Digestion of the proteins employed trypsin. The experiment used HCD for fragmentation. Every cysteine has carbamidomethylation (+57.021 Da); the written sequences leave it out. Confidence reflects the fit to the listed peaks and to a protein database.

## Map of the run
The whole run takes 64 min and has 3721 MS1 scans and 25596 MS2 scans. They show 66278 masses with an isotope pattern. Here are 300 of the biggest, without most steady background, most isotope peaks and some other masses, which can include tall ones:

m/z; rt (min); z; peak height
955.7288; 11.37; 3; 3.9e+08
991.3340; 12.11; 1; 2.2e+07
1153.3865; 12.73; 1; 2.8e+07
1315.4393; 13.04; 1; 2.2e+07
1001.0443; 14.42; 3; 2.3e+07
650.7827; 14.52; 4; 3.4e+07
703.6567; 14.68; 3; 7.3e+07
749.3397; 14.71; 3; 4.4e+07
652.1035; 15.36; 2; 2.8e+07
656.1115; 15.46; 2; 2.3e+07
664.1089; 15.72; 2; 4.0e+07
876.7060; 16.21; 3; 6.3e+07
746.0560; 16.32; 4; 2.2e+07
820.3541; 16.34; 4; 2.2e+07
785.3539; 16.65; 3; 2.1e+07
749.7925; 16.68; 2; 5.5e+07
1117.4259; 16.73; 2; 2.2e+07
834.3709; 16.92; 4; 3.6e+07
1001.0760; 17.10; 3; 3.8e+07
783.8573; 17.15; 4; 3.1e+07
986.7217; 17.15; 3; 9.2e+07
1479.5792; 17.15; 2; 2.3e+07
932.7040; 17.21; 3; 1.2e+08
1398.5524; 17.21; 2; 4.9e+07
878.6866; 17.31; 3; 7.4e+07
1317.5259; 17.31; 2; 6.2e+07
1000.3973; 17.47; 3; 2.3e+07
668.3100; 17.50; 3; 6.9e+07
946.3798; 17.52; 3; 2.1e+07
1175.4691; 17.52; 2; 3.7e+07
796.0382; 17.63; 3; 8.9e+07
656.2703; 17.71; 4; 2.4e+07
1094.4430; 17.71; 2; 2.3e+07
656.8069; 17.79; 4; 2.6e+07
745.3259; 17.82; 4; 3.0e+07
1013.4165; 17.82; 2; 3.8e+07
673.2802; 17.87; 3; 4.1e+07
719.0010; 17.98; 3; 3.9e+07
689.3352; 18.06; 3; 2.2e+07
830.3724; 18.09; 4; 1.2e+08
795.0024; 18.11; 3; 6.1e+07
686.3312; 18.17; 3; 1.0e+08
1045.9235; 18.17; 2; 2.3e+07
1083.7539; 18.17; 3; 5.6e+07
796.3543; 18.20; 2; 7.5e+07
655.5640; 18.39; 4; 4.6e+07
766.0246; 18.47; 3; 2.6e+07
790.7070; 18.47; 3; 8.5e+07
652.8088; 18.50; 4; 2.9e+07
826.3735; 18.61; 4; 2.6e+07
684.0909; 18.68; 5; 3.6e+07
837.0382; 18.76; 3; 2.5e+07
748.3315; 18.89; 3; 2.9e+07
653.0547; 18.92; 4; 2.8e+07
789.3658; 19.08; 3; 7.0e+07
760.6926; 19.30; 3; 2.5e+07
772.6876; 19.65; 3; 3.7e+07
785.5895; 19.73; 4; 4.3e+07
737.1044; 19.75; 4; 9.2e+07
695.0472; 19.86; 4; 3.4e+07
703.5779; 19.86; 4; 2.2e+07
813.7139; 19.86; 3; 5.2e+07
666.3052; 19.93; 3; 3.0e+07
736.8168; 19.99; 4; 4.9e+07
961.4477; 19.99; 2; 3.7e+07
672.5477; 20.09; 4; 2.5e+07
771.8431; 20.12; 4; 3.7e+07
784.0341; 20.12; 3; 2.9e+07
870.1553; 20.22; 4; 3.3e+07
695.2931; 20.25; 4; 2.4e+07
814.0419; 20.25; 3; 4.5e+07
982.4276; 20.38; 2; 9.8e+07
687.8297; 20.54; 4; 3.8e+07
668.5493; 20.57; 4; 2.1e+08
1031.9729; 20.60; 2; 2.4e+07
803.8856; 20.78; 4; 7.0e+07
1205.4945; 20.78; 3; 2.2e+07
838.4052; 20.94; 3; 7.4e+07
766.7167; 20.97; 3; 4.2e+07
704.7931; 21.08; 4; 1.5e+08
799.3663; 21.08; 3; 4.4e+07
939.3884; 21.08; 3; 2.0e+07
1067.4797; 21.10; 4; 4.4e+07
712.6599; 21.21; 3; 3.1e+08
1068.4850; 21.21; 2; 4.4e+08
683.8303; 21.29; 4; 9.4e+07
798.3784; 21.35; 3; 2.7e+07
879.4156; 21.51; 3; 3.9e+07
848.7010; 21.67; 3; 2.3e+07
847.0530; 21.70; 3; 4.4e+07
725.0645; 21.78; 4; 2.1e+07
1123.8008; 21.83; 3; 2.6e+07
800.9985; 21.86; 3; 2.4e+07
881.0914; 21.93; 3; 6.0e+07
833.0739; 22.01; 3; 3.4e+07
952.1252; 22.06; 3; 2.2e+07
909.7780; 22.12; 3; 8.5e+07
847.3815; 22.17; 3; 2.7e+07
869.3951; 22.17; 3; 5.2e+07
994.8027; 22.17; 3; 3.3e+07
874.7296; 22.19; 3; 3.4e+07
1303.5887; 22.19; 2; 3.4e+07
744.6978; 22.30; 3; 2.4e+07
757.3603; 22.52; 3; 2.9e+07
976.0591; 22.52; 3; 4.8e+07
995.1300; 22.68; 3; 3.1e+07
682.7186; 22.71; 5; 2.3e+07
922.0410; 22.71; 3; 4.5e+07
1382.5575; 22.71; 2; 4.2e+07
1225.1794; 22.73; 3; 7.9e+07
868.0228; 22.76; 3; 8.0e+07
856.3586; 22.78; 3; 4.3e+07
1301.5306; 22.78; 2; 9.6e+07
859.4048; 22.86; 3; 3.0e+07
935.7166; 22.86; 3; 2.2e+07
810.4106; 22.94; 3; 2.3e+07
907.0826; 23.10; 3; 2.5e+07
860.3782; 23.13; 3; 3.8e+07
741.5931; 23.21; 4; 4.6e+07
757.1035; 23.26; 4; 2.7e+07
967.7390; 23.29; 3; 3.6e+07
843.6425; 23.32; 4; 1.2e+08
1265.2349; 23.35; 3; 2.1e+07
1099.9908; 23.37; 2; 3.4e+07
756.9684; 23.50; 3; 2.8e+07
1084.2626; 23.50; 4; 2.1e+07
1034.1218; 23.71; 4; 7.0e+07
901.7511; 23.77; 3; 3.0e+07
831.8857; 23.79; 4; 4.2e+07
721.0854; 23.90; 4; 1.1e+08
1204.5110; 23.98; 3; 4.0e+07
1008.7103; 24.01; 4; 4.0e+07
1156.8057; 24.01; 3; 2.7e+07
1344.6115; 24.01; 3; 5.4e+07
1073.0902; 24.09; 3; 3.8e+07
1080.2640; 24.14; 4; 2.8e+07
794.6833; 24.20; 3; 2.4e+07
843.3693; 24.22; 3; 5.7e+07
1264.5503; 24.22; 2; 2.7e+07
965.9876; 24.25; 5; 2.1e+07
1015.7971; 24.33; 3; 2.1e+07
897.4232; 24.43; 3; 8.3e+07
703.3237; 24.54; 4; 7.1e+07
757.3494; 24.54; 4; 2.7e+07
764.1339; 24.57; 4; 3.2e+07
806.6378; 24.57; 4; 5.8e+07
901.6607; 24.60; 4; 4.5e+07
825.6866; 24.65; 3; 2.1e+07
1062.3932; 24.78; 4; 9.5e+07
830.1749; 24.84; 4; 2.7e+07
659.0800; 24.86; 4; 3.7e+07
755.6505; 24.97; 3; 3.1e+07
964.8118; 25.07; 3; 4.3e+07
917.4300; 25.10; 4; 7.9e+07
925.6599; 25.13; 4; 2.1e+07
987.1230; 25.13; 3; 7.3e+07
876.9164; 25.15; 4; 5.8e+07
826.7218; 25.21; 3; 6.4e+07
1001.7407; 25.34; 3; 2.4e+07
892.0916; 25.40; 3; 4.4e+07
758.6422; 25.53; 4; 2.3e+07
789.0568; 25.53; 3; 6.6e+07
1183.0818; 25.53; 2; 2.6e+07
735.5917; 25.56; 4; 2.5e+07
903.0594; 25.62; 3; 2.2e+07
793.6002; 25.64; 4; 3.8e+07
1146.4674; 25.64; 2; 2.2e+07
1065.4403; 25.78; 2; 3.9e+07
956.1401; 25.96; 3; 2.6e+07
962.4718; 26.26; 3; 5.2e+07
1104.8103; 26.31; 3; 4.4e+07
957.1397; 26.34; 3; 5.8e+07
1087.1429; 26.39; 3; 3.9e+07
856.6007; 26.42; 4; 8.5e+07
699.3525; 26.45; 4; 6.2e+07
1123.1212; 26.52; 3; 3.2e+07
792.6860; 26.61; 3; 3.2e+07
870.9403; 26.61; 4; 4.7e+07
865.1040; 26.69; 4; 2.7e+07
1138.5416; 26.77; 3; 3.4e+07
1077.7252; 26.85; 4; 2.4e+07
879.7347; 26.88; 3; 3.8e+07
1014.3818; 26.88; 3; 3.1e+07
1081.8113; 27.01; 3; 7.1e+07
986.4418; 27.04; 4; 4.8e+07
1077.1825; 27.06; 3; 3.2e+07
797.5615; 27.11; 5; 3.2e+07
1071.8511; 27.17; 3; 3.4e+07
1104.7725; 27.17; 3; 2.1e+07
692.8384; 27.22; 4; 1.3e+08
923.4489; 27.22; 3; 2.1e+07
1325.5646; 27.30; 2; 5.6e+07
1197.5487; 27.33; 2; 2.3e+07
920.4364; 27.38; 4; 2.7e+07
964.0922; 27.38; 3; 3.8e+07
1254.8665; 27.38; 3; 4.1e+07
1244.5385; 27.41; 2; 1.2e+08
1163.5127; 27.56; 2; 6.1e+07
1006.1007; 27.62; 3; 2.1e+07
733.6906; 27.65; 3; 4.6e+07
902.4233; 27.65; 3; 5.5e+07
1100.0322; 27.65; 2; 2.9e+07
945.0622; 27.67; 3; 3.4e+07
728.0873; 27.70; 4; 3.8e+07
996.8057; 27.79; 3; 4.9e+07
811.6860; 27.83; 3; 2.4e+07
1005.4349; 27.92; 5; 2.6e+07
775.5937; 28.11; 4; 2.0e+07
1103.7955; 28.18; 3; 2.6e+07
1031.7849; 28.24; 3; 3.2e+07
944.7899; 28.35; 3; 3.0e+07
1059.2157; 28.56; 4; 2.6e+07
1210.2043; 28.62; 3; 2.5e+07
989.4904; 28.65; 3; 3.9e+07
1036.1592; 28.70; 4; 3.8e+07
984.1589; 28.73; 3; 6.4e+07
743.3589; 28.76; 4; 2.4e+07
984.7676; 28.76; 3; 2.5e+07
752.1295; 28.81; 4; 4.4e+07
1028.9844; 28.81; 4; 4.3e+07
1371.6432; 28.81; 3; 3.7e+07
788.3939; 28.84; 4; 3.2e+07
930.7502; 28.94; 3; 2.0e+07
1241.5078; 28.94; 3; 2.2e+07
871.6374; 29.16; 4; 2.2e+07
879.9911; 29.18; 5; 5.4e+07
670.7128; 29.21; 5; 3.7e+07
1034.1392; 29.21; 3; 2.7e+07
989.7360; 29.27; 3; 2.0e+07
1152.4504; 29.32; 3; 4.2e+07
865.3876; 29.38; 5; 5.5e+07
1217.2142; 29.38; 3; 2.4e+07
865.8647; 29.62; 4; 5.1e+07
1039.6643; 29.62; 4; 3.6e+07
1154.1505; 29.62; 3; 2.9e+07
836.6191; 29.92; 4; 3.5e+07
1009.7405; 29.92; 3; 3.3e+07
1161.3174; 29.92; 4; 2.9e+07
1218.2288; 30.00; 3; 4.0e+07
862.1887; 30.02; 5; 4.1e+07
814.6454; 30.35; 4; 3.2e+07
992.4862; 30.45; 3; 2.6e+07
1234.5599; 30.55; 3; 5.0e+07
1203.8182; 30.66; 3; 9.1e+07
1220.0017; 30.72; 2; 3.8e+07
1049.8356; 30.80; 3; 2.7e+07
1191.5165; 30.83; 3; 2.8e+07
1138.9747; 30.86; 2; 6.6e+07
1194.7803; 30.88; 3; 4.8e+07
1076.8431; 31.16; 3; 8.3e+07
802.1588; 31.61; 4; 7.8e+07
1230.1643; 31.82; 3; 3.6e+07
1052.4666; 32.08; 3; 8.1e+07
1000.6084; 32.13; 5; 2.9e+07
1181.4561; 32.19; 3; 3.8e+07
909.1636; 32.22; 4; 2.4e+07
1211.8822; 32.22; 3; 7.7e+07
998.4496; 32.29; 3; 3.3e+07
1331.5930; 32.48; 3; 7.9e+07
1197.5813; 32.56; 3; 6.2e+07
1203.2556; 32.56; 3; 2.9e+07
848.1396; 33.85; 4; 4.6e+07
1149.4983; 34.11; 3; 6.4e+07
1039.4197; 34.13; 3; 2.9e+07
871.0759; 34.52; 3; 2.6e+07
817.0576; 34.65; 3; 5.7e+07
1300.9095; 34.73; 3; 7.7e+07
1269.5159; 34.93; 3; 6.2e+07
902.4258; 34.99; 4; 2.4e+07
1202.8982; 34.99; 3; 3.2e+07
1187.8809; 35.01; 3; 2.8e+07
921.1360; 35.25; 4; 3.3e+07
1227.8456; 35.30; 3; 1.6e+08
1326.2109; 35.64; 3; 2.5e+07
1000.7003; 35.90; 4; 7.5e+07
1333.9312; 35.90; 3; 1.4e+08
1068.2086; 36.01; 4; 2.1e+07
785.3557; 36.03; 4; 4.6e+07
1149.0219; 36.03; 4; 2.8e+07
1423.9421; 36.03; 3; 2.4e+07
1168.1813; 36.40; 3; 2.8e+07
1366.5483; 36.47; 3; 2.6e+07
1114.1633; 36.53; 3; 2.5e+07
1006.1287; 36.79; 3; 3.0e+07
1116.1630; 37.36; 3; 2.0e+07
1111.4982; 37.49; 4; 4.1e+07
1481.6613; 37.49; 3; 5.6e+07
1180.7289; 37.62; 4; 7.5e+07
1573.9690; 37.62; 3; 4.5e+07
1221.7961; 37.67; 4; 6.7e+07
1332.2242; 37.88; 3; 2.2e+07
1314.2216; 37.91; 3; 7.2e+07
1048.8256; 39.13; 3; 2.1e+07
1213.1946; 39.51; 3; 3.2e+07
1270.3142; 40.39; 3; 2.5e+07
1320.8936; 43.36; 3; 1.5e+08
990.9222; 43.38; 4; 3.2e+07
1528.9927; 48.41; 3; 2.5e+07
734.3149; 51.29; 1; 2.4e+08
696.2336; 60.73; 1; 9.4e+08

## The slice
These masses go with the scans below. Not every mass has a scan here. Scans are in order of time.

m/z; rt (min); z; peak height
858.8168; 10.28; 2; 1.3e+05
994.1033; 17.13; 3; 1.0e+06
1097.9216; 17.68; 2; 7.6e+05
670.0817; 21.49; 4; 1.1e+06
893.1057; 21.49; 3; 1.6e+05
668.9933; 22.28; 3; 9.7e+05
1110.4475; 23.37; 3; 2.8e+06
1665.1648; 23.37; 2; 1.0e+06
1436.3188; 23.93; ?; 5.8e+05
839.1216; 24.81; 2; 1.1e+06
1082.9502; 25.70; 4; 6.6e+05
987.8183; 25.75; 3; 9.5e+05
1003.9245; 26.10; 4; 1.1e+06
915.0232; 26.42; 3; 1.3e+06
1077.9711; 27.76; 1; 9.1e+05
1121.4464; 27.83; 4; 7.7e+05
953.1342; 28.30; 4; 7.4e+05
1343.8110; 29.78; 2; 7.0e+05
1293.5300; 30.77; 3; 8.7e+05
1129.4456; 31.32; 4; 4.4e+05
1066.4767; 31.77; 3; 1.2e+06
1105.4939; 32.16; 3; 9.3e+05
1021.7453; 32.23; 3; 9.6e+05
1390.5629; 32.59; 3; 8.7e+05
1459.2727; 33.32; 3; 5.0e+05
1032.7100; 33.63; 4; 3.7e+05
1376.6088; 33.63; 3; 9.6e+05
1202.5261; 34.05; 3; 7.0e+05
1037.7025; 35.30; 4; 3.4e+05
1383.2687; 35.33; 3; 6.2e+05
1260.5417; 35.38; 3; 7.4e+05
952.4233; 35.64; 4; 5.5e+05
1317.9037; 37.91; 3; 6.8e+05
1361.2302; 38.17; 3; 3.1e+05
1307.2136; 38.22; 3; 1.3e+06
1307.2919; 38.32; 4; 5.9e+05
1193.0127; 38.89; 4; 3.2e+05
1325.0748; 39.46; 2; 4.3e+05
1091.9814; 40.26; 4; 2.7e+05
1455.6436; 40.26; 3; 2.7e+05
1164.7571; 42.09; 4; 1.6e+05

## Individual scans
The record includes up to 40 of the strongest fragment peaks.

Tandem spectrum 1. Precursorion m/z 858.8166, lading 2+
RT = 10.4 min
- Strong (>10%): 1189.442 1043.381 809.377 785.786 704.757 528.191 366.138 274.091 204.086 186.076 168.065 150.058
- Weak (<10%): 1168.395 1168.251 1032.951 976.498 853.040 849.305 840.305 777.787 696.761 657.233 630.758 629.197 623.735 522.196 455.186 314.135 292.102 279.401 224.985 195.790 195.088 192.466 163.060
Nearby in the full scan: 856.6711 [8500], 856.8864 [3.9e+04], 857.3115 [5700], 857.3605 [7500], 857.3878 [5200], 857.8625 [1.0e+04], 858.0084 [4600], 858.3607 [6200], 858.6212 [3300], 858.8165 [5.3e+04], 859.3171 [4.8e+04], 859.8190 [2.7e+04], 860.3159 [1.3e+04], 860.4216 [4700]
Matched peaks: none made
Sequences that fit: unidentified

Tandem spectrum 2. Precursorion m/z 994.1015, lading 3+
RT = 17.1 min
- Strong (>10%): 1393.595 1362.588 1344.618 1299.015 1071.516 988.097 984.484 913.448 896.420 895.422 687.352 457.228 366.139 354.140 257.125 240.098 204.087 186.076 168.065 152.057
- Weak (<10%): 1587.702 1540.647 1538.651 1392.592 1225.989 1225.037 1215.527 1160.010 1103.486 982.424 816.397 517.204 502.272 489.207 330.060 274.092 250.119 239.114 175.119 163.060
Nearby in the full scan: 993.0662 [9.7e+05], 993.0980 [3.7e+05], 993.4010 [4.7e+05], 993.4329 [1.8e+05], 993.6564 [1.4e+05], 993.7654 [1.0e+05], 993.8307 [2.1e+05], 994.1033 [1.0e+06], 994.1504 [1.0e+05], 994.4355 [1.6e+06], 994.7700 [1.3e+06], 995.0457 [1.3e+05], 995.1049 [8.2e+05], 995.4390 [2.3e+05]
Matched peaks:
175.119 → y1 +R
502.272 → y4 +AQQ
687.352 → y6 +GQ
816.397 → y7 +E
913.448 → y8 +P
457.228 → y8++
984.484 → y9 +A
1071.516 → y10 +S
1344.618 → y13 +GSE
1587.702 → y15 +NE
1160.010 → y22++
1362.588 → y25++ +NYQ
257.125 → b2 +QQ
1393.595 → b12
896.420 → y8-NH3
1215.527 → y23-NH3++
239.114 → b2-H2O
240.098 → b2-NH3
354.140 → b3-NH3
517.204 → b4-NH3
988.097 → prec-H2O+++
Sequences that fit:
  QQNYQNSESGEKNEGSESAPEGQAQQR (confidence 90%)

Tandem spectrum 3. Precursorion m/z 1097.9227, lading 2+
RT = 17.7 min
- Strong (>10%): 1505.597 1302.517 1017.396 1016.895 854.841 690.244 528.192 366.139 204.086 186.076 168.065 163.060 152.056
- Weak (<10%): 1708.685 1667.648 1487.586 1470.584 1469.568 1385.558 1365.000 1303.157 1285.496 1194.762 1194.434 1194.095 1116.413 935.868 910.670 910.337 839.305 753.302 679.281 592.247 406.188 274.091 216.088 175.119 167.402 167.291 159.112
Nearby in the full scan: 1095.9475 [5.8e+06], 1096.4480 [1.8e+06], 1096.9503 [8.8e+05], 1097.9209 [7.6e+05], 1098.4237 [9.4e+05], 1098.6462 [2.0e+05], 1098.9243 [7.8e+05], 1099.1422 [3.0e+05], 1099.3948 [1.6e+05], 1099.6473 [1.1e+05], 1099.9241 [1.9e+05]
Matched peaks:
175.119 → y1 +R
406.188 → y3 +AC
592.247 → y5 +GE
679.281 → y6 +S
839.305 → y7 +C
1116.413 → y9 +YN
159.112 → a2
168.065 → oxonium HexNAc-2H2O
186.076 → oxonium HexNAc-H2O
204.086 → oxonium HexNAc
366.139 → oxonium HexHexNAc
528.192 → oxonium Hex2HexNAc
753.302 → Y1++
854.841 → Y2++
935.868 → Y3++
1016.895 → Y4++
1302.517 → Y0
1505.597 → Y1
1708.685 → Y2
1017.396 → Y4++ isotope
Sequences that fit:
  SVYNCSGEACR plus an N-glycan near 892 Da; its composition is open (confidence 90%)

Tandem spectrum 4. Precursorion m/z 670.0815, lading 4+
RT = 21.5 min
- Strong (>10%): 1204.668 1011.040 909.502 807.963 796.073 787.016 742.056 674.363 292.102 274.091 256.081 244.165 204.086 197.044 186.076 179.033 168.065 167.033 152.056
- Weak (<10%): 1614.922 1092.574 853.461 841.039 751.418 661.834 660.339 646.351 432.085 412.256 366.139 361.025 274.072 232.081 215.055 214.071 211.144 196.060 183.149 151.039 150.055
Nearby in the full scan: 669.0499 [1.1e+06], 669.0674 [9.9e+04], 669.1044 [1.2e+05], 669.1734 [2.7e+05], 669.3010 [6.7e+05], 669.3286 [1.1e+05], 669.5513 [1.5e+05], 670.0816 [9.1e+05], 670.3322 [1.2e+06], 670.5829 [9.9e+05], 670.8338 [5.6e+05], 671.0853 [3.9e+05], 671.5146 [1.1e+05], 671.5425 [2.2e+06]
Matched peaks:
244.165 → y2 +PK
412.256 → y4 +PA
1204.668 → y11
646.351 → y12++ +S
751.418 → y14++ +PL
211.144 → b2 +IP
183.149 → a2
168.065 → oxonium HexNAc-2H2O
186.076 → oxonium HexNAc-H2O
204.086 → oxonium HexNAc
274.091 → oxonium NeuAc-H2O
292.102 → oxonium NeuAc
366.139 → oxonium HexHexNAc
807.963 → Y0++
909.502 → Y1++
1614.922 → Y0
Sequences that fit:
  IPLSPEVTHTKPAPK with O-linked sugar of composition HexNAc3Hex1NeuAc1 (+1062.386 Da) (unlocalised) (confidence 90%)

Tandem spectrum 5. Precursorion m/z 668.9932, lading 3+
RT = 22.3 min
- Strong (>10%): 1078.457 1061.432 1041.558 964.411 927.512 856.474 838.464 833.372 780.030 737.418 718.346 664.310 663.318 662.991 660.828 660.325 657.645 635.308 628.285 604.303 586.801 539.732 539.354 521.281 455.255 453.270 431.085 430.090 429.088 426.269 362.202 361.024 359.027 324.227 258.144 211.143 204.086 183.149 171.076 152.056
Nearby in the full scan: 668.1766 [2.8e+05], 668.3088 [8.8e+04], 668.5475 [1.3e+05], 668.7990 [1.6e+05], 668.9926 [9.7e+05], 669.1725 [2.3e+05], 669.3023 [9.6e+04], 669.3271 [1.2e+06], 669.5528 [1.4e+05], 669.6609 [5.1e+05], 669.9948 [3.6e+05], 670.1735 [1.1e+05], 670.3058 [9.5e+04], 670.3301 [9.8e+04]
Matched peaks:
362.202 → y3 +SQK
604.303 → y5 +NQ
718.346 → y6 +N
833.372 → y7 +D
964.411 → y8 +M
1078.457 → y9 +N
539.732 → y9++
426.269 → b4
539.354 → b5 +I
856.474 → b8 +EST
927.512 → b9 +A
1041.558 → b10 +N
521.281 → b10++
586.801 → b11++ +M
258.144 → y2-NH3
1061.432 → y9-NH3
737.418 → b7-H2O
838.464 → b8-H2O
455.255 → b9-H2O++
635.308 → b12-H2O++
662.991 → prec-H2O+++
663.318 → prec-NH3+++
183.149 → internal PL-CO
211.143 → internal PL
324.227 → internal PLI
453.270 → internal PLIE
Sequences that fit:
  KSPLIESTANMDNNQSQK (confidence 99%)

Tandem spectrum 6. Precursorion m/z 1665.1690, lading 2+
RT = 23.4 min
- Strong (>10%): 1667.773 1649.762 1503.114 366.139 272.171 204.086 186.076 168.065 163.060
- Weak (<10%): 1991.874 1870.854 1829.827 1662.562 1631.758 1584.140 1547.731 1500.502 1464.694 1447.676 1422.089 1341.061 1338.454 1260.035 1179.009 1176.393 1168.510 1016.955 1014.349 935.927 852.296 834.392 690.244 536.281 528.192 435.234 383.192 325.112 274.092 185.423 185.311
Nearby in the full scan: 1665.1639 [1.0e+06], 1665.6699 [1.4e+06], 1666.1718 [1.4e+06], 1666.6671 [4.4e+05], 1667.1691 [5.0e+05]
Matched peaks:
272.171 → y2 +PR
435.234 → y3 +Y
536.281 → y4 +T
383.192 → b4-H2O
168.065 → oxonium HexNAc-2H2O
186.076 → oxonium HexNAc-H2O
204.086 → oxonium HexNAc
366.139 → oxonium HexHexNAc
528.192 → oxonium Hex2HexNAc
834.392 → Y1++
935.927 → Y2++
1016.955 → Y3++
1179.009 → Y5++
1464.694 → Y0
1667.773 → Y1
1870.854 → Y2
Sequences that fit:
  EASIVGENETYPR, glycosylated (about 1865 Da of glycan, composition uncertain) (confidence 90%)

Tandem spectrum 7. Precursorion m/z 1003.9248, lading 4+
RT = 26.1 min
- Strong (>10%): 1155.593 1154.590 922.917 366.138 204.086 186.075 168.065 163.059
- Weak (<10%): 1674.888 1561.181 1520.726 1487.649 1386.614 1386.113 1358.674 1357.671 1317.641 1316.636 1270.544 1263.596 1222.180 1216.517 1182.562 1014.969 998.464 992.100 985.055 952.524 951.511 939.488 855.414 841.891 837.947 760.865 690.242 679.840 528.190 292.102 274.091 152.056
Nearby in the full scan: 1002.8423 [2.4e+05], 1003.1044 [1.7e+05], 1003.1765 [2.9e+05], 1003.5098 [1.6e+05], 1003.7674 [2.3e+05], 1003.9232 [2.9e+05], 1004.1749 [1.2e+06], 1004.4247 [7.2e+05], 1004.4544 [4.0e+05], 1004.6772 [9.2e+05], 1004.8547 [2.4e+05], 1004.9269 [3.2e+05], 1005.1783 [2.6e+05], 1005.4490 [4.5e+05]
Matched peaks: none made
Sequences that fit: not identified

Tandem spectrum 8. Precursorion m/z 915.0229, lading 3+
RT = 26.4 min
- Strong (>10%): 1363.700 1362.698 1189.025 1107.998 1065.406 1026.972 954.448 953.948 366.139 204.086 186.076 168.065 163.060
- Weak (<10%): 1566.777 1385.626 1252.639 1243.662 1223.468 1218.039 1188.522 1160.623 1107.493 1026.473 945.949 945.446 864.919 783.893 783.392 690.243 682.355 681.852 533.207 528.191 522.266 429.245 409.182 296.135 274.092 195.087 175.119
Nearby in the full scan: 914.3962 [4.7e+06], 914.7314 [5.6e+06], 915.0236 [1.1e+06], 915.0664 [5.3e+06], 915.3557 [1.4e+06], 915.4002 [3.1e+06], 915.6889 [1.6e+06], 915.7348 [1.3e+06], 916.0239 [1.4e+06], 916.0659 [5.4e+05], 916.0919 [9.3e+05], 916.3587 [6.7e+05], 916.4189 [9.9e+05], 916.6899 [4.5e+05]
Matched peaks:
175.119 → y1 +R
1065.406 → y9
533.207 → y9++
1223.468 → y11 +SA
195.087 → y3-NH3++
Sequences that fit:
  ELCGDSCPGSCPSLSAPEGCESACR (confidence 35%)

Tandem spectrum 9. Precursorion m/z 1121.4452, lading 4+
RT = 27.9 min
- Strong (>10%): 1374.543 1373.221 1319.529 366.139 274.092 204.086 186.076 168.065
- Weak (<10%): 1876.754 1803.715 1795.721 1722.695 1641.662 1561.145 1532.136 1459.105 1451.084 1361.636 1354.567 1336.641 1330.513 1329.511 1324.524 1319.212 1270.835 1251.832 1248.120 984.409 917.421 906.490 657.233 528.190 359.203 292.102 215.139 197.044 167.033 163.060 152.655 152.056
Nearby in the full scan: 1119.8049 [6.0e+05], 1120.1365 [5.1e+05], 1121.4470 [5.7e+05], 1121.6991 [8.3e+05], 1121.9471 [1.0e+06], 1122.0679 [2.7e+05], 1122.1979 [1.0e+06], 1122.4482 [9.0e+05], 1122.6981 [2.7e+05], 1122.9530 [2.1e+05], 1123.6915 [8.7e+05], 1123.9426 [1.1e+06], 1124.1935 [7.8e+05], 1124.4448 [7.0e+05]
Matched peaks: none made
Sequences that fit: not identified

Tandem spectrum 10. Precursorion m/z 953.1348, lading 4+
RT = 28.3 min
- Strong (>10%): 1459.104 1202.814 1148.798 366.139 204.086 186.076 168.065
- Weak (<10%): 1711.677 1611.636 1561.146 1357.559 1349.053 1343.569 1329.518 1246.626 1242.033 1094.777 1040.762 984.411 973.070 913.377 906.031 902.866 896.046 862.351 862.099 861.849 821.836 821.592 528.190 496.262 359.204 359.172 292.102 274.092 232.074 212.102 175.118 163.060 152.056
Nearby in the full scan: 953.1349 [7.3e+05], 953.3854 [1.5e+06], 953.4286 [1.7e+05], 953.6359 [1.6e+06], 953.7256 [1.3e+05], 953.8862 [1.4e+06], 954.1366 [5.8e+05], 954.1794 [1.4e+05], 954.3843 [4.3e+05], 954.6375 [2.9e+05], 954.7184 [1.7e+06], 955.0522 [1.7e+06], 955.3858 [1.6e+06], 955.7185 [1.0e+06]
Matched peaks:
175.118 → y1 +R
359.204 → y3 +PS
496.262 → y4 +H
984.411 → y8
1329.518 → y11 +GCQ
1711.677 → y15
1242.033 → y21++
232.074 → b2 +CA
168.065 → oxonium HexNAc-2H2O
186.076 → oxonium HexNAc-H2O
204.086 → oxonium HexNAc
366.139 → oxonium HexHexNAc
528.190 → oxonium Hex2HexNAc
861.849 → Y4++++
973.070 → Y1+++
1040.762 → Y2+++
1094.777 → Y3+++
1148.798 → Y4+++
1202.814 → Y5+++
1357.559 → Y0++
1459.104 → Y1++
212.102 → internal PN
359.172 → internal PNF
862.099 → Y4++++ isotope
862.351 → Y4++++ 2nd isotope
Sequences that fit:
  CAPNFWNLTSGHGCQPCACHPSR plus an N-glycan near 1095 Da; its composition is open (confidence 90%)

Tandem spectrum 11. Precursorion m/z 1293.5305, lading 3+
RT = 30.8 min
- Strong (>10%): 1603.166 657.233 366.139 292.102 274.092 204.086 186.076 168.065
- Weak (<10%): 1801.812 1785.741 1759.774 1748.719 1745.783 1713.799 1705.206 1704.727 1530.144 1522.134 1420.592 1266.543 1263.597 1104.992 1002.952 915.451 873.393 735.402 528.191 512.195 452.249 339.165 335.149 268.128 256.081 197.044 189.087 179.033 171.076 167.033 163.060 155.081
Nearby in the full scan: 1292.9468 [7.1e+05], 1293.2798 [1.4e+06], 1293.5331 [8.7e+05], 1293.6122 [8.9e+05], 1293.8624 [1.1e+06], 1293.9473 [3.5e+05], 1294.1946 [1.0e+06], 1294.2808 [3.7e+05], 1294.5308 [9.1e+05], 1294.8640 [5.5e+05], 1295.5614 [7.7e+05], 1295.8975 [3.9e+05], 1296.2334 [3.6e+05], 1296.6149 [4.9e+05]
Matched peaks: none made
Sequences that fit: unknown

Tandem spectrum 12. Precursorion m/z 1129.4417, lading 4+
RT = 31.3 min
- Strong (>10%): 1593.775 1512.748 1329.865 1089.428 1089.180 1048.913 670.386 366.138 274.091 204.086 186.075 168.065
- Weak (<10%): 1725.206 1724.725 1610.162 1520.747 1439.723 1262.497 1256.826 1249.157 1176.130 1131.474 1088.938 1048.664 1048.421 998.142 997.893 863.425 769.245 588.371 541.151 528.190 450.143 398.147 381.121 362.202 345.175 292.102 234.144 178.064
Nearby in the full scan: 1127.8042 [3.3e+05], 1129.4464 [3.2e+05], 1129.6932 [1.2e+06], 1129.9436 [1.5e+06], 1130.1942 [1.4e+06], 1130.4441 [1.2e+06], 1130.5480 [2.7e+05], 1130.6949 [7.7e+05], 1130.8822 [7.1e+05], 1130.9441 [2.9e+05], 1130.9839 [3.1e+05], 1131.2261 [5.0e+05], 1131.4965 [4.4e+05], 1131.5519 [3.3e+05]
Matched peaks:
234.144 → y2 +SK
362.202 → y3 +Q
588.371 → y5 +LI
863.425 → y7 +CD
381.121 → b3 +YGC
541.151 → b4 +C
769.245 → b6 +PM
345.175 → y3-NH3
168.065 → oxonium HexNAc-2H2O
186.075 → oxonium HexNAc-H2O
204.086 → oxonium HexNAc
366.138 → oxonium HexHexNAc
528.190 → oxonium Hex2HexNAc
1048.421 → Y2++++
1329.865 → Y1+++
1048.664 → Y2++++ isotope
1048.913 → Y2++++ 2nd isotope
Sequences that fit:
  YGCCPMPNATCCSDHLHCCPQDTVCDLIQSK, glycosylated (about 730 Da of glycan, composition uncertain) (confidence 90%)

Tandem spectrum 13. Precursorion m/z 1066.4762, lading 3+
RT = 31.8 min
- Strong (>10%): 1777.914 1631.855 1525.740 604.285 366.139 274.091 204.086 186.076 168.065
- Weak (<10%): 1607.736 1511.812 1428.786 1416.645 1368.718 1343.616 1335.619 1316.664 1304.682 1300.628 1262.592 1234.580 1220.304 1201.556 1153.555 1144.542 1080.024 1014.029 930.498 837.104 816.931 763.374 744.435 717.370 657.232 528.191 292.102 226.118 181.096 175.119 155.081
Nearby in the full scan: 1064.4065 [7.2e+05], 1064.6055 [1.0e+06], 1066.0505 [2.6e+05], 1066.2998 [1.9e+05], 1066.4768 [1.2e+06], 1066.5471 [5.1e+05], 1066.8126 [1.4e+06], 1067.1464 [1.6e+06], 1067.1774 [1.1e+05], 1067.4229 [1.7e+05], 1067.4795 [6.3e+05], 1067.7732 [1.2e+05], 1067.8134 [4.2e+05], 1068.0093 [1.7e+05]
Matched peaks:
175.119 → y1 +R
744.435 → y6
930.498 → y8 +AD
168.065 → oxonium HexNAc-2H2O
186.076 → oxonium HexNAc-H2O
204.086 → oxonium HexNAc
366.139 → oxonium HexHexNAc
528.191 → oxonium Hex2HexNAc
1080.024 → Y4++
1428.786 → Y0
1631.855 → Y1
1777.914 → Y1+Fuc
Sequences that fit:
  LNASIADLQSQLR with an N-glycan of about 1769 Da, composition not settled (confidence 90%)

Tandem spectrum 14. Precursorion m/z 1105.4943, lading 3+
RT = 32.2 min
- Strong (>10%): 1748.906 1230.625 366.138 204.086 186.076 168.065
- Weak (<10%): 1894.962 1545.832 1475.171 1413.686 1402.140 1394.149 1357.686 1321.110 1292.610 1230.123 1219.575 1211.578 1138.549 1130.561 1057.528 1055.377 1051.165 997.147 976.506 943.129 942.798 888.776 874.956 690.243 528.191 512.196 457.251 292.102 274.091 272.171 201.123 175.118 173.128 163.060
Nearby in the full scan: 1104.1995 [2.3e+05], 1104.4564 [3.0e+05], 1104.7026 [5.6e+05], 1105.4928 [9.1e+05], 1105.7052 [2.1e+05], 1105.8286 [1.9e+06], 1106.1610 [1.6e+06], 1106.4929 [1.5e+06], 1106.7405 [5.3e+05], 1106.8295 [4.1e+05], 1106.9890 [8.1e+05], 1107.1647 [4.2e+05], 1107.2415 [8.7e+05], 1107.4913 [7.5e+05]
Matched peaks: none made
Sequences that fit: no confident match

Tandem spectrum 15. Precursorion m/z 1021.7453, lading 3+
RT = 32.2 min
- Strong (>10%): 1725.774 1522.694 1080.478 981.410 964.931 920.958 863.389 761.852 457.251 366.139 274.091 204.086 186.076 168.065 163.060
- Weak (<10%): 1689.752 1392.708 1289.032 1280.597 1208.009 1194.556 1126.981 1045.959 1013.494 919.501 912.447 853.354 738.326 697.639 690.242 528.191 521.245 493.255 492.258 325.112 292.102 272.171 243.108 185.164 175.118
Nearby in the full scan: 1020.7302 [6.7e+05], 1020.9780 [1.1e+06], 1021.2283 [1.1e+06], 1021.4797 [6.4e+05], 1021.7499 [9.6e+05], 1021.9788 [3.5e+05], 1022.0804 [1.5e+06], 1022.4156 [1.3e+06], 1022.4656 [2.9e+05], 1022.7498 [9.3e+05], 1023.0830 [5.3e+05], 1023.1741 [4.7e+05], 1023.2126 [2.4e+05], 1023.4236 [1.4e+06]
Matched peaks:
175.118 → y1 +R
492.258 → y4 +SMV
738.326 → y6 +MD
853.354 → y7 +D
981.410 → y8 +Q
1080.478 → y9 +V
1280.597 → y11 +SL
243.108 → b2 +NQ
168.065 → oxonium HexNAc-2H2O
186.076 → oxonium HexNAc-H2O
204.086 → oxonium HexNAc
366.139 → oxonium HexHexNAc
528.191 → oxonium Hex2HexNAc
697.639 → Y3+++
761.852 → Y0++
863.389 → Y1++
964.931 → Y2++
1045.959 → Y3++
1126.981 → Y4++
1208.009 → Y5++
1522.694 → Y0
1725.774 → Y1
Sequences that fit:
  NQSLVQDMDSMVR carrying about 1541 Da of N-glycan of unsettled composition (confidence 90%)

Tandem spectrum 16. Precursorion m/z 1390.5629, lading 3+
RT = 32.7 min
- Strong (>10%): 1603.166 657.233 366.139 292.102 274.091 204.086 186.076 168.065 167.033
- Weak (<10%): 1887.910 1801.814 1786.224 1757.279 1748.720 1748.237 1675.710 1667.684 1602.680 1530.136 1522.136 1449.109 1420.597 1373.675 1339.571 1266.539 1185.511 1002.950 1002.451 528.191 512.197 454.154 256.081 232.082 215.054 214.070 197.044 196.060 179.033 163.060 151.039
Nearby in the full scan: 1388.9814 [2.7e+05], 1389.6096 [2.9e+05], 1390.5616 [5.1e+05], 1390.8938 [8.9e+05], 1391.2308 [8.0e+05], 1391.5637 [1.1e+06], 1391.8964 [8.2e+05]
Matched peaks: none made
Sequences that fit: none found

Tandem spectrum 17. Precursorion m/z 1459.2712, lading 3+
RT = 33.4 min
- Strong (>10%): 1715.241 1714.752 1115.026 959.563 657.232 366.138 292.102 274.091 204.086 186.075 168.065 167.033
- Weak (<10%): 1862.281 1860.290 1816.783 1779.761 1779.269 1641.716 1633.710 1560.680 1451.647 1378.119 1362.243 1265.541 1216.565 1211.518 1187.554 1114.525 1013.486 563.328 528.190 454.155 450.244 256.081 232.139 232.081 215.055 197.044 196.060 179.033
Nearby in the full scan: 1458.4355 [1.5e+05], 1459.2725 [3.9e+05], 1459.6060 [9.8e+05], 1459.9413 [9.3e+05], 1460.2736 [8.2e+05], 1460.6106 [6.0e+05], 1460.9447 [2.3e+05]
Matched peaks:
232.139 → y2 +GR
450.244 → y4 +AF
563.328 → y5 +I
959.563 → y9
168.065 → oxonium HexNAc-2H2O
186.075 → oxonium HexNAc-H2O
204.086 → oxonium HexNAc
274.091 → oxonium NeuAc-H2O
292.102 → oxonium NeuAc
366.138 → oxonium HexHexNAc
528.190 → oxonium Hex2HexNAc
657.232 → oxonium HexHexNAcNeuAc
1114.525 → Y1++
1187.554 → Y1+Fuc++
1378.119 → Y4++
1115.026 → Y1++ isotope
Sequences that fit:
  SSCGKEN(HexNAc4Hex5Fuc1NeuAc2)TSDPSLVIAFGR (confidence 90%)

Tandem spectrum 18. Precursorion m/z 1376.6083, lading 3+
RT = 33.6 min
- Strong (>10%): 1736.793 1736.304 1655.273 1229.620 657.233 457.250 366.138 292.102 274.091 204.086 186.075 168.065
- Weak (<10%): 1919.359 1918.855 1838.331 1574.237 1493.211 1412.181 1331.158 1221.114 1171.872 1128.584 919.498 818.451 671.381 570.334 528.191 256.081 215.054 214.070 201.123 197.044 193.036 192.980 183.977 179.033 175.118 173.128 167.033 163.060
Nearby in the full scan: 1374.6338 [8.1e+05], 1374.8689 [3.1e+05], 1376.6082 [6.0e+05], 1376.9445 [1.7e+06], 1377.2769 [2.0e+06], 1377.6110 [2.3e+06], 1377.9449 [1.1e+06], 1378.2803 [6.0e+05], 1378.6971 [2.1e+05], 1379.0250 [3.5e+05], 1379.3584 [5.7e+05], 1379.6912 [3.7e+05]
Matched peaks:
175.118 → y1 +R
457.250 → y4 +PAN
570.334 → y5 +I
671.381 → y6 +T
818.451 → y7 +F
919.498 → y8 +T
201.123 → b2 +TV
173.128 → a2
168.065 → oxonium HexNAc-2H2O
186.075 → oxonium HexNAc-H2O
204.086 → oxonium HexNAc
274.091 → oxonium NeuAc-H2O
292.102 → oxonium NeuAc
366.138 → oxonium HexHexNAc
528.191 → oxonium Hex2HexNAc
657.233 → oxonium HexHexNAcNeuAc
1229.620 → Y1++
1331.158 → Y2++
1412.181 → Y3++
1493.211 → Y4++
1574.237 → Y5++
Sequences that fit:
  TVLTPATNHMGN(HexNAc3Hex6NeuAc1)VTFTIPANR (confidence 90%)

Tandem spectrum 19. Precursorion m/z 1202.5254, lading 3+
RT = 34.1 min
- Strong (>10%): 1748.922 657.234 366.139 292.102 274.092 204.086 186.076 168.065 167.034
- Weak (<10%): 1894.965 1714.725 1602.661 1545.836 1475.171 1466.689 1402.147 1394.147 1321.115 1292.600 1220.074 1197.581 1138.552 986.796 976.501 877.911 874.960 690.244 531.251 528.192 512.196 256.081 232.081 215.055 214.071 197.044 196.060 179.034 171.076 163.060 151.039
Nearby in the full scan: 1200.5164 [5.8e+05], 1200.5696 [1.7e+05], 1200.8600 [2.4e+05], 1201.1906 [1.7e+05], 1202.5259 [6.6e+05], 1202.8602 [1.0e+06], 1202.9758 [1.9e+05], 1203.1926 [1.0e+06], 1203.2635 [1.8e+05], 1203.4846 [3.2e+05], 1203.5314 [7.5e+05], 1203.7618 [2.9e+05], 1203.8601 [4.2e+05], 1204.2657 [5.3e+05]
Matched peaks: none made
Sequences that fit: unknown

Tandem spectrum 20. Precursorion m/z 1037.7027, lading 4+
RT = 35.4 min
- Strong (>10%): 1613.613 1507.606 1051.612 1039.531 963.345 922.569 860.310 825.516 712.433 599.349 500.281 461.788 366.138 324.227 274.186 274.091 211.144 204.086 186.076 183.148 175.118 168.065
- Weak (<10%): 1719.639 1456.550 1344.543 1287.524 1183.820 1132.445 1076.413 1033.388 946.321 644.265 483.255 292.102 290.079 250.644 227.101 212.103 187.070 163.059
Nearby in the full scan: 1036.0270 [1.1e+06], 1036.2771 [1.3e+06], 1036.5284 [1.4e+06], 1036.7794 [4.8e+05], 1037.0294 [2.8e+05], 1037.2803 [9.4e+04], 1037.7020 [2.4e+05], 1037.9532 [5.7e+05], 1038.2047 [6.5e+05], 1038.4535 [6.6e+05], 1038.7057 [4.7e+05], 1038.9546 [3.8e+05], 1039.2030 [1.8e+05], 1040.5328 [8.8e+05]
Matched peaks:
175.118 → y1 +R
274.186 → y2 +V
500.281 → y4 +PE
250.644 → y4++
599.349 → y5 +V
712.433 → y6 +I
825.516 → y7 +L
922.569 → y8 +P
461.788 → y8++
1051.612 → y9 +E
963.345 → b9
1287.524 → b12 +PNL
1344.543 → b13 +G
1507.606 → b14 +Y
1613.613 → b28++
483.255 → y4-NH3
946.321 → b9-NH3
183.148 → internal PL-CO
187.070 → internal EG
211.144 → internal PL
212.103 → internal NP
227.101 → internal EP
290.079 → internal CE
324.227 → internal PLI
Sequences that fit:
  AEGQSCESNPNLGYPCNHVM(ox)LSCCEGEEPLIVPEVR (confidence 90%)

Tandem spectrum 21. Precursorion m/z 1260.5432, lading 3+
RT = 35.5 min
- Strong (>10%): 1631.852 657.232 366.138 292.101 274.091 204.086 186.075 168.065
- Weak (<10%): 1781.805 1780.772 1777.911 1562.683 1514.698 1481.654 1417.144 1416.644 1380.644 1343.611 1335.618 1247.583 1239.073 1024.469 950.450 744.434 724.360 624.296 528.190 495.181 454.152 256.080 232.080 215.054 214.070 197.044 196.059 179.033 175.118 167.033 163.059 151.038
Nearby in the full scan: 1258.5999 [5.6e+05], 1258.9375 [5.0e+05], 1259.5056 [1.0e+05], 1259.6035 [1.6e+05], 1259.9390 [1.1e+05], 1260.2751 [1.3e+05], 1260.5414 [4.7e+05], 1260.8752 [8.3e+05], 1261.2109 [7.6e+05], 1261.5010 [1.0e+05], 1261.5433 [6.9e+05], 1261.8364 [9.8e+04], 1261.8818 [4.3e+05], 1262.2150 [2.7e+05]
Matched peaks: none made
Sequences that fit: no confident match

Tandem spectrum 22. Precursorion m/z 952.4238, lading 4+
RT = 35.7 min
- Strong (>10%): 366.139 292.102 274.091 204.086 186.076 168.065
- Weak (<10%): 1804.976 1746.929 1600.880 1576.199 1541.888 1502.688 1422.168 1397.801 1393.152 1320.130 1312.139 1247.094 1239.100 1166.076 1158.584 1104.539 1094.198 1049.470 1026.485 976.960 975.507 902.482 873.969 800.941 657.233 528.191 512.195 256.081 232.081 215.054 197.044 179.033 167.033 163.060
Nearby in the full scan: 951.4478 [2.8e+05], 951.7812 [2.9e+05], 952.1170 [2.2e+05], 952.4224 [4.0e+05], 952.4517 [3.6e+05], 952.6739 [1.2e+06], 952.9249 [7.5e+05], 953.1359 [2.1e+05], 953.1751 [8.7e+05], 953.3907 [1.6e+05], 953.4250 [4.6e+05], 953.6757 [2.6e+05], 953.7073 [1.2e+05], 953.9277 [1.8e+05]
Matched peaks: none made
Sequences that fit: no peptide assigned

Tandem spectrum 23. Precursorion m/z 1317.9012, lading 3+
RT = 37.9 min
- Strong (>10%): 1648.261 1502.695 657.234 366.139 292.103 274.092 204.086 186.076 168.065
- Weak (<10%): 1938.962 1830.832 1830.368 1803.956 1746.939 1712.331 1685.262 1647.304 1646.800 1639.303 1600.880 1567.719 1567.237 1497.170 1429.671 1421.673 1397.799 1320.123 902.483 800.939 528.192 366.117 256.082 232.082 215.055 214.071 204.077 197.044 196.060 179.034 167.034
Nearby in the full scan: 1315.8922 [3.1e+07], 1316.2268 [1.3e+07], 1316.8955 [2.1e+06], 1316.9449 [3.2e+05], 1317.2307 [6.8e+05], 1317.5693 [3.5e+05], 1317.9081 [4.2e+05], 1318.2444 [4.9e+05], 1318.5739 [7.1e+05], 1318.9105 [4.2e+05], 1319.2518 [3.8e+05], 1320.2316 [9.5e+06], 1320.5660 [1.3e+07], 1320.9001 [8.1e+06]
Matched peaks: none made
Sequences that fit: no reliable match

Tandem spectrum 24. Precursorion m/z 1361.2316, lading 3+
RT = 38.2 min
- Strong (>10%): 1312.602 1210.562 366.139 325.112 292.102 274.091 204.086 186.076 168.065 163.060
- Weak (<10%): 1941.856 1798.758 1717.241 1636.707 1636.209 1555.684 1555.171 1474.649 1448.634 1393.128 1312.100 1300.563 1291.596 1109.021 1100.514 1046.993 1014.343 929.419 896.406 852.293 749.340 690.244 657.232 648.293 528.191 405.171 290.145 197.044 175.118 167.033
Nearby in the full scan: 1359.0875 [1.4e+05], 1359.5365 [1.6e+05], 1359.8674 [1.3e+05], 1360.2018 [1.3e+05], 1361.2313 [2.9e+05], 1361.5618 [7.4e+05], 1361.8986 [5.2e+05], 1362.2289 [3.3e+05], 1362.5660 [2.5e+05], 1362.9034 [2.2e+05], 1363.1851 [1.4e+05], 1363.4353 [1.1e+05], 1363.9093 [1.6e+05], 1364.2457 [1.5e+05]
Matched peaks:
175.118 → y1 +R
290.145 → y2 +D
405.171 → y3 +D
648.293 → y6 +GSV
749.340 → y7 +T
896.406 → y8 +F
1555.684 → y14-NH3
168.065 → oxonium HexNAc-2H2O
186.076 → oxonium HexNAc-H2O
204.086 → oxonium HexNAc
366.139 → oxonium HexHexNAc
528.191 → oxonium Hex2HexNAc
1109.021 → Y0++
1210.562 → Y1++
1312.100 → Y2++
1393.128 → Y3++
1555.171 → Y5++
1312.602 → Y2++ isotope
Sequences that fit:
  SLGSGGSVSQLFSNFTGSVDDR, glycosylated (about 1865 Da of glycan, composition uncertain) (confidence 90%)

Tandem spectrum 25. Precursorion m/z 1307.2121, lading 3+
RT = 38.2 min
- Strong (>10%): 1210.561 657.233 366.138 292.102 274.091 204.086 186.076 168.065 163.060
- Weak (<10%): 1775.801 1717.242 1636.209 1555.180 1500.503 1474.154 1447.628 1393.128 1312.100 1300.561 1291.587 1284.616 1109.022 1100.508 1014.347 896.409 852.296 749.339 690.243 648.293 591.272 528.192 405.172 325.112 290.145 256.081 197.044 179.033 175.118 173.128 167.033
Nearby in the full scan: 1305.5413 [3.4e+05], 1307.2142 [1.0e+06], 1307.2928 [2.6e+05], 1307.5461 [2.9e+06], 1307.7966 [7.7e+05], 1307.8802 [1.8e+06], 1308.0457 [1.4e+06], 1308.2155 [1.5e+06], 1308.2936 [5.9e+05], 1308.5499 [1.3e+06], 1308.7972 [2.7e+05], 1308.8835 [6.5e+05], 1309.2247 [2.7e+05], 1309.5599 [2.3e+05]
Matched peaks:
175.118 → y1 +R
290.145 → y2 +D
405.172 → y3 +D
591.272 → y5 +SV
648.293 → y6 +G
749.339 → y7 +T
896.409 → y8 +F
173.128 → a2
168.065 → oxonium HexNAc-2H2O
186.076 → oxonium HexNAc-H2O
204.086 → oxonium HexNAc
366.138 → oxonium HexHexNAc
528.192 → oxonium Hex2HexNAc
1109.022 → Y0++
1210.561 → Y1++
1312.100 → Y2++
1393.128 → Y3++
1474.154 → Y4++
1555.180 → Y5++
Sequences that fit:
  SLGSGGSVSQLFSNFTGSVDDR carrying about 1703 Da of N-glycan of unsettled composition (confidence 90%)

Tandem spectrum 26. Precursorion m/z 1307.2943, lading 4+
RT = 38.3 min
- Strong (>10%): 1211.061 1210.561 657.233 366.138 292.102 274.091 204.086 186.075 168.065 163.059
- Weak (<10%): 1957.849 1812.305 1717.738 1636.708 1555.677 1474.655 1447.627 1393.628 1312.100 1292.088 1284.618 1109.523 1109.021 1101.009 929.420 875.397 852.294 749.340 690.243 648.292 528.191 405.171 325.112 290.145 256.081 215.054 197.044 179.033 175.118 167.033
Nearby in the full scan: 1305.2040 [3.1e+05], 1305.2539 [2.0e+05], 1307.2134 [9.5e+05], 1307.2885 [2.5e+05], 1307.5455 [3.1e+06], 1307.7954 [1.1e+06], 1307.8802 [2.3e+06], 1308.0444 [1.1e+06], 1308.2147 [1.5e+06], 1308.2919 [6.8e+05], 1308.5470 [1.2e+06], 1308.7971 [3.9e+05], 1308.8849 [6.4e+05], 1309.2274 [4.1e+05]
Matched peaks:
175.118 → y1 +R
290.145 → y2 +D
405.171 → y3 +D
648.292 → y6 +GSV
749.340 → y7 +T
168.065 → oxonium HexNAc-2H2O
186.075 → oxonium HexNAc-H2O
204.086 → oxonium HexNAc
274.091 → oxonium NeuAc-H2O
292.102 → oxonium NeuAc
366.138 → oxonium HexHexNAc
528.191 → oxonium Hex2HexNAc
657.233 → oxonium HexHexNAcNeuAc
1109.021 → Y0++
1210.561 → Y1++
1312.100 → Y2++
1109.523 → Y0++ isotope
1211.061 → Y1++ isotope
Sequences that fit:
  SLGSGGSVSQLFSNFTGSVDDR plus an N-glycan near 3009 Da; its composition is open (confidence 90%)

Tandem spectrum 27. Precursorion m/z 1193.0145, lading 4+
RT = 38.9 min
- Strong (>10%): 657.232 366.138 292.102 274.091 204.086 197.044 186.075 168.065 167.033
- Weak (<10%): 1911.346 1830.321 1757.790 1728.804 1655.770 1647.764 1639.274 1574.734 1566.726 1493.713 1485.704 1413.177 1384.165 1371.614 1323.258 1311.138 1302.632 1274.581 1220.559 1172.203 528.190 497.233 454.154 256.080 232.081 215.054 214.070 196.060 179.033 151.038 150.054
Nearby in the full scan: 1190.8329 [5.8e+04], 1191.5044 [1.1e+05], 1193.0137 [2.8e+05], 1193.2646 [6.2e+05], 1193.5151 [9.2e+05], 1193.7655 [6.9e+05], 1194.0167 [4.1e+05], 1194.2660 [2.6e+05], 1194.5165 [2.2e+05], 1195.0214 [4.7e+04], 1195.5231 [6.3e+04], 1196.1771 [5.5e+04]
Matched peaks: none made
Sequences that fit: none found

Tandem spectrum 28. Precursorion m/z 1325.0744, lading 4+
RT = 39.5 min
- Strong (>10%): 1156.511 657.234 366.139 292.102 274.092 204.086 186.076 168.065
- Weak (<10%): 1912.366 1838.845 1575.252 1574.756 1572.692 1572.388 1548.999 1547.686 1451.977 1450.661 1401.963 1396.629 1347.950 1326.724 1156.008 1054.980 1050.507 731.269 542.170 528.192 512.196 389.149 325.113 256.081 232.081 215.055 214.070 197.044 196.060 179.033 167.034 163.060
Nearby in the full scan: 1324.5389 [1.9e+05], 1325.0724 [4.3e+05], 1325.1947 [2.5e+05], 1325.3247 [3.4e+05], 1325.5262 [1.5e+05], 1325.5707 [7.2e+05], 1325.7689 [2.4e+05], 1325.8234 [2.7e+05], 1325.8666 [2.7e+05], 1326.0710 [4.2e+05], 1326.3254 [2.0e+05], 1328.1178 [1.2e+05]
Matched peaks: none made
Sequences that fit: unassigned

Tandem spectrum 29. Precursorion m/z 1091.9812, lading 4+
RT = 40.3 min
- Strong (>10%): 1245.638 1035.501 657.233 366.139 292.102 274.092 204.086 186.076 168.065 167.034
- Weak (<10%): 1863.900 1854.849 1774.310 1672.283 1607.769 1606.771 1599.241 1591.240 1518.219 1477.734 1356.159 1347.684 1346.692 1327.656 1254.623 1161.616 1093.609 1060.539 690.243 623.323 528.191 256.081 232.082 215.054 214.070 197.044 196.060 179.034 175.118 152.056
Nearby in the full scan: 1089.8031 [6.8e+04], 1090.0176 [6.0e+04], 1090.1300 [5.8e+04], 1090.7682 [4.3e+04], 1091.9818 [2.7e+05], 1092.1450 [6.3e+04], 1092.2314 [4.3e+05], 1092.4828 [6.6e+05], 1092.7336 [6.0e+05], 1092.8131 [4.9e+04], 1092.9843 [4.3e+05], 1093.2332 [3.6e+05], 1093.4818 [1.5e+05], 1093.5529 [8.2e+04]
Matched peaks:
175.118 → y1 +R
1035.501 → y8
1245.638 → y10 +PL
623.323 → y10++
1346.692 → y11 +T
1477.734 → y12 +M
1606.771 → y13 +E
1863.900 → y16 +SAV
1060.539 → b10
168.065 → oxonium HexNAc-2H2O
186.076 → oxonium HexNAc-H2O
204.086 → oxonium HexNAc
274.092 → oxonium NeuAc-H2O
292.102 → oxonium NeuAc
366.139 → oxonium HexHexNAc
528.191 → oxonium Hex2HexNAc
657.233 → oxonium HexHexNAcNeuAc
1254.623 → Y1++
1327.656 → Y1+Fuc++
1356.159 → Y2++
1518.219 → Y4++
1599.241 → Y5++
1347.684 → y11 isotope
1607.769 → y13 isotope
Sequences that fit:
  ITN(HexNAc4Hex5Fuc1NeuAc1)ISAVEMTPLPTCLQFNR (confidence 90%)

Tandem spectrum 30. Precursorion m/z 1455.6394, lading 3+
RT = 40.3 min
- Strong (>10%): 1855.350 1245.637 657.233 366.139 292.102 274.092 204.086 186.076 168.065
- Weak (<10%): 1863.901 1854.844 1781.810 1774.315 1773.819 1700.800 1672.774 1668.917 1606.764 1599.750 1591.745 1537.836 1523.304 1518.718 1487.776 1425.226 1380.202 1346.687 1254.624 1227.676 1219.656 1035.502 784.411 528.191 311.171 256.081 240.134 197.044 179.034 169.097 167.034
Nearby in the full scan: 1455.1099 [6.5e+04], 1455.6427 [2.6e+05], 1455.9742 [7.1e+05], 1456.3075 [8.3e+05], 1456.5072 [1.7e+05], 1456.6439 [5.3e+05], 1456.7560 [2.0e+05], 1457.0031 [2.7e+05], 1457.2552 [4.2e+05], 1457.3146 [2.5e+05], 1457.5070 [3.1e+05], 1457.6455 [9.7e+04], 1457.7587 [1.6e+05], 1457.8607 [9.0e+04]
Matched peaks: none made
Sequences that fit: no reliable match

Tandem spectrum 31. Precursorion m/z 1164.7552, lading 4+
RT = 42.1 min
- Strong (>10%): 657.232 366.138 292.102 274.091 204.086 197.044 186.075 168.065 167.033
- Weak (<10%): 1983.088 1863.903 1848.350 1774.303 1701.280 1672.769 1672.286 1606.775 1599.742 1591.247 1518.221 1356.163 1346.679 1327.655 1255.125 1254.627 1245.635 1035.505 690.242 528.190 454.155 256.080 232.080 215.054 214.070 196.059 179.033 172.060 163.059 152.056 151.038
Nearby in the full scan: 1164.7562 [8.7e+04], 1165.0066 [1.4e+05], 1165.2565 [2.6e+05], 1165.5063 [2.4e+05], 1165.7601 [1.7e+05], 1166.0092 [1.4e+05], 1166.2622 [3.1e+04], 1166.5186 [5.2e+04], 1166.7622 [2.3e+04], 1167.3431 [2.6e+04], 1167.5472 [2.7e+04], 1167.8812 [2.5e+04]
Matched peaks:
1035.505 → y8
1245.635 → y10 +PL
1346.679 → y11 +T
1606.775 → y13 +EM
1863.903 → y16 +SAV
168.065 → oxonium HexNAc-2H2O
186.075 → oxonium HexNAc-H2O
204.086 → oxonium HexNAc
274.091 → oxonium NeuAc-H2O
292.102 → oxonium NeuAc
366.138 → oxonium HexHexNAc
528.190 → oxonium Hex2HexNAc
657.232 → oxonium HexHexNAcNeuAc
1254.627 → Y1++
1327.655 → Y1+Fuc++
1356.163 → Y2++
1518.221 → Y4++
1255.125 → Y1++ isotope
Sequences that fit:
  ITN(HexNAc4Hex5Fuc1NeuAc2)ISAVEMTPLPTCLQFNR (confidence 90%)

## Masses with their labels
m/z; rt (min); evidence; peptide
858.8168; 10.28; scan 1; unknown
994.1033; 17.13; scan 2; QQNYQNSESGEKNEGSESAPEGQAQQR
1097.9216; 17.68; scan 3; SVYNCSGEACR plus an N-glycan near 892 Da; its composition is open
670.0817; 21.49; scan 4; IPLSPEVTHTKPAPK, carrying O-linked sugar of composition HexNAc3Hex1NeuAc1 (+1062.386 Da) at an undetermined site
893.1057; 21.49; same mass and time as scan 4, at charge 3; IPLSPEVTHTKPAPK with O-linked sugar of composition HexNAc3Hex1NeuAc1 (+1062.386 Da); the site is not settled
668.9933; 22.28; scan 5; KSPLIESTANMDNNQSQK
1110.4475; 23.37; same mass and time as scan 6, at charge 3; EASIVGENETYPR carrying about 1865 Da of N-glycan of unsettled composition
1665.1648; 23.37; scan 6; EASIVGENETYPR with an N-glycan of about 1865 Da, composition not settled
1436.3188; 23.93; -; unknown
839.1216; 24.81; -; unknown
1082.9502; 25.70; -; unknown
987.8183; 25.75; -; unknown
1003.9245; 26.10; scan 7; unknown
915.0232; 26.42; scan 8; ELCGDSCPGSCPSLSAPEGCESACR (only a guess)
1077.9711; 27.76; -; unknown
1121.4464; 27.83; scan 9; unknown
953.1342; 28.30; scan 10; CAPNFWNLTSGHGCQPCACHPSR, glycosylated (about 1095 Da of glycan, composition uncertain)
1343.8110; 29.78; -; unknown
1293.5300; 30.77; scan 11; unknown
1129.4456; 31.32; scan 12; YGCCPMPNATCCSDHLHCCPQDTVCDLIQSK with an N-glycan of about 730 Da, composition not settled
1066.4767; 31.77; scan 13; LNASIADLQSQLR with an N-glycan of about 1769 Da, composition not settled
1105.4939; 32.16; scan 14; unknown
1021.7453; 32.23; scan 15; NQSLVQDMDSMVR with an N-glycan of about 1541 Da, composition not settled
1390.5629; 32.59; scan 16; unknown
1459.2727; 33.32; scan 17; SSCGKEN(HexNAc4Hex5Fuc1NeuAc2)TSDPSLVIAFGR
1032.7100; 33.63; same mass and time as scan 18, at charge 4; TVLTPATNHMGN(HexNAc3Hex6NeuAc1)VTFTIPANR
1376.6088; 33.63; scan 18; TVLTPATNHMGN(HexNAc3Hex6NeuAc1)VTFTIPANR
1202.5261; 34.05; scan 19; unknown
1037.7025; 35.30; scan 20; AEGQSCESNPNLGYPCNHVM(ox)LSCCEGEEPLIVPEVR
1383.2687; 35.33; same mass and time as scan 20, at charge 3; AEGQSCESNPNLGYPCNHVM(ox)LSCCEGEEPLIVPEVR
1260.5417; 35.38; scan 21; unknown
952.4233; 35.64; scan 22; unknown
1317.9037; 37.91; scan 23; unknown
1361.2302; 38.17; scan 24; SLGSGGSVSQLFSNFTGSVDDR carrying about 1865 Da of N-glycan of unsettled composition
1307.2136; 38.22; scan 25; SLGSGGSVSQLFSNFTGSVDDR with an N-glycan of about 1703 Da, composition not settled
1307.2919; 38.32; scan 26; SLGSGGSVSQLFSNFTGSVDDR carrying about 3009 Da of N-glycan of unsettled composition
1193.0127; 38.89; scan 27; unknown
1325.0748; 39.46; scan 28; unknown
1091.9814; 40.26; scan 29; ITN(HexNAc4Hex5Fuc1NeuAc1)ISAVEMTPLPTCLQFNR
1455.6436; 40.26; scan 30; unknown
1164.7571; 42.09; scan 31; ITN(HexNAc4Hex5Fuc1NeuAc2)ISAVEMTPLPTCLQFNR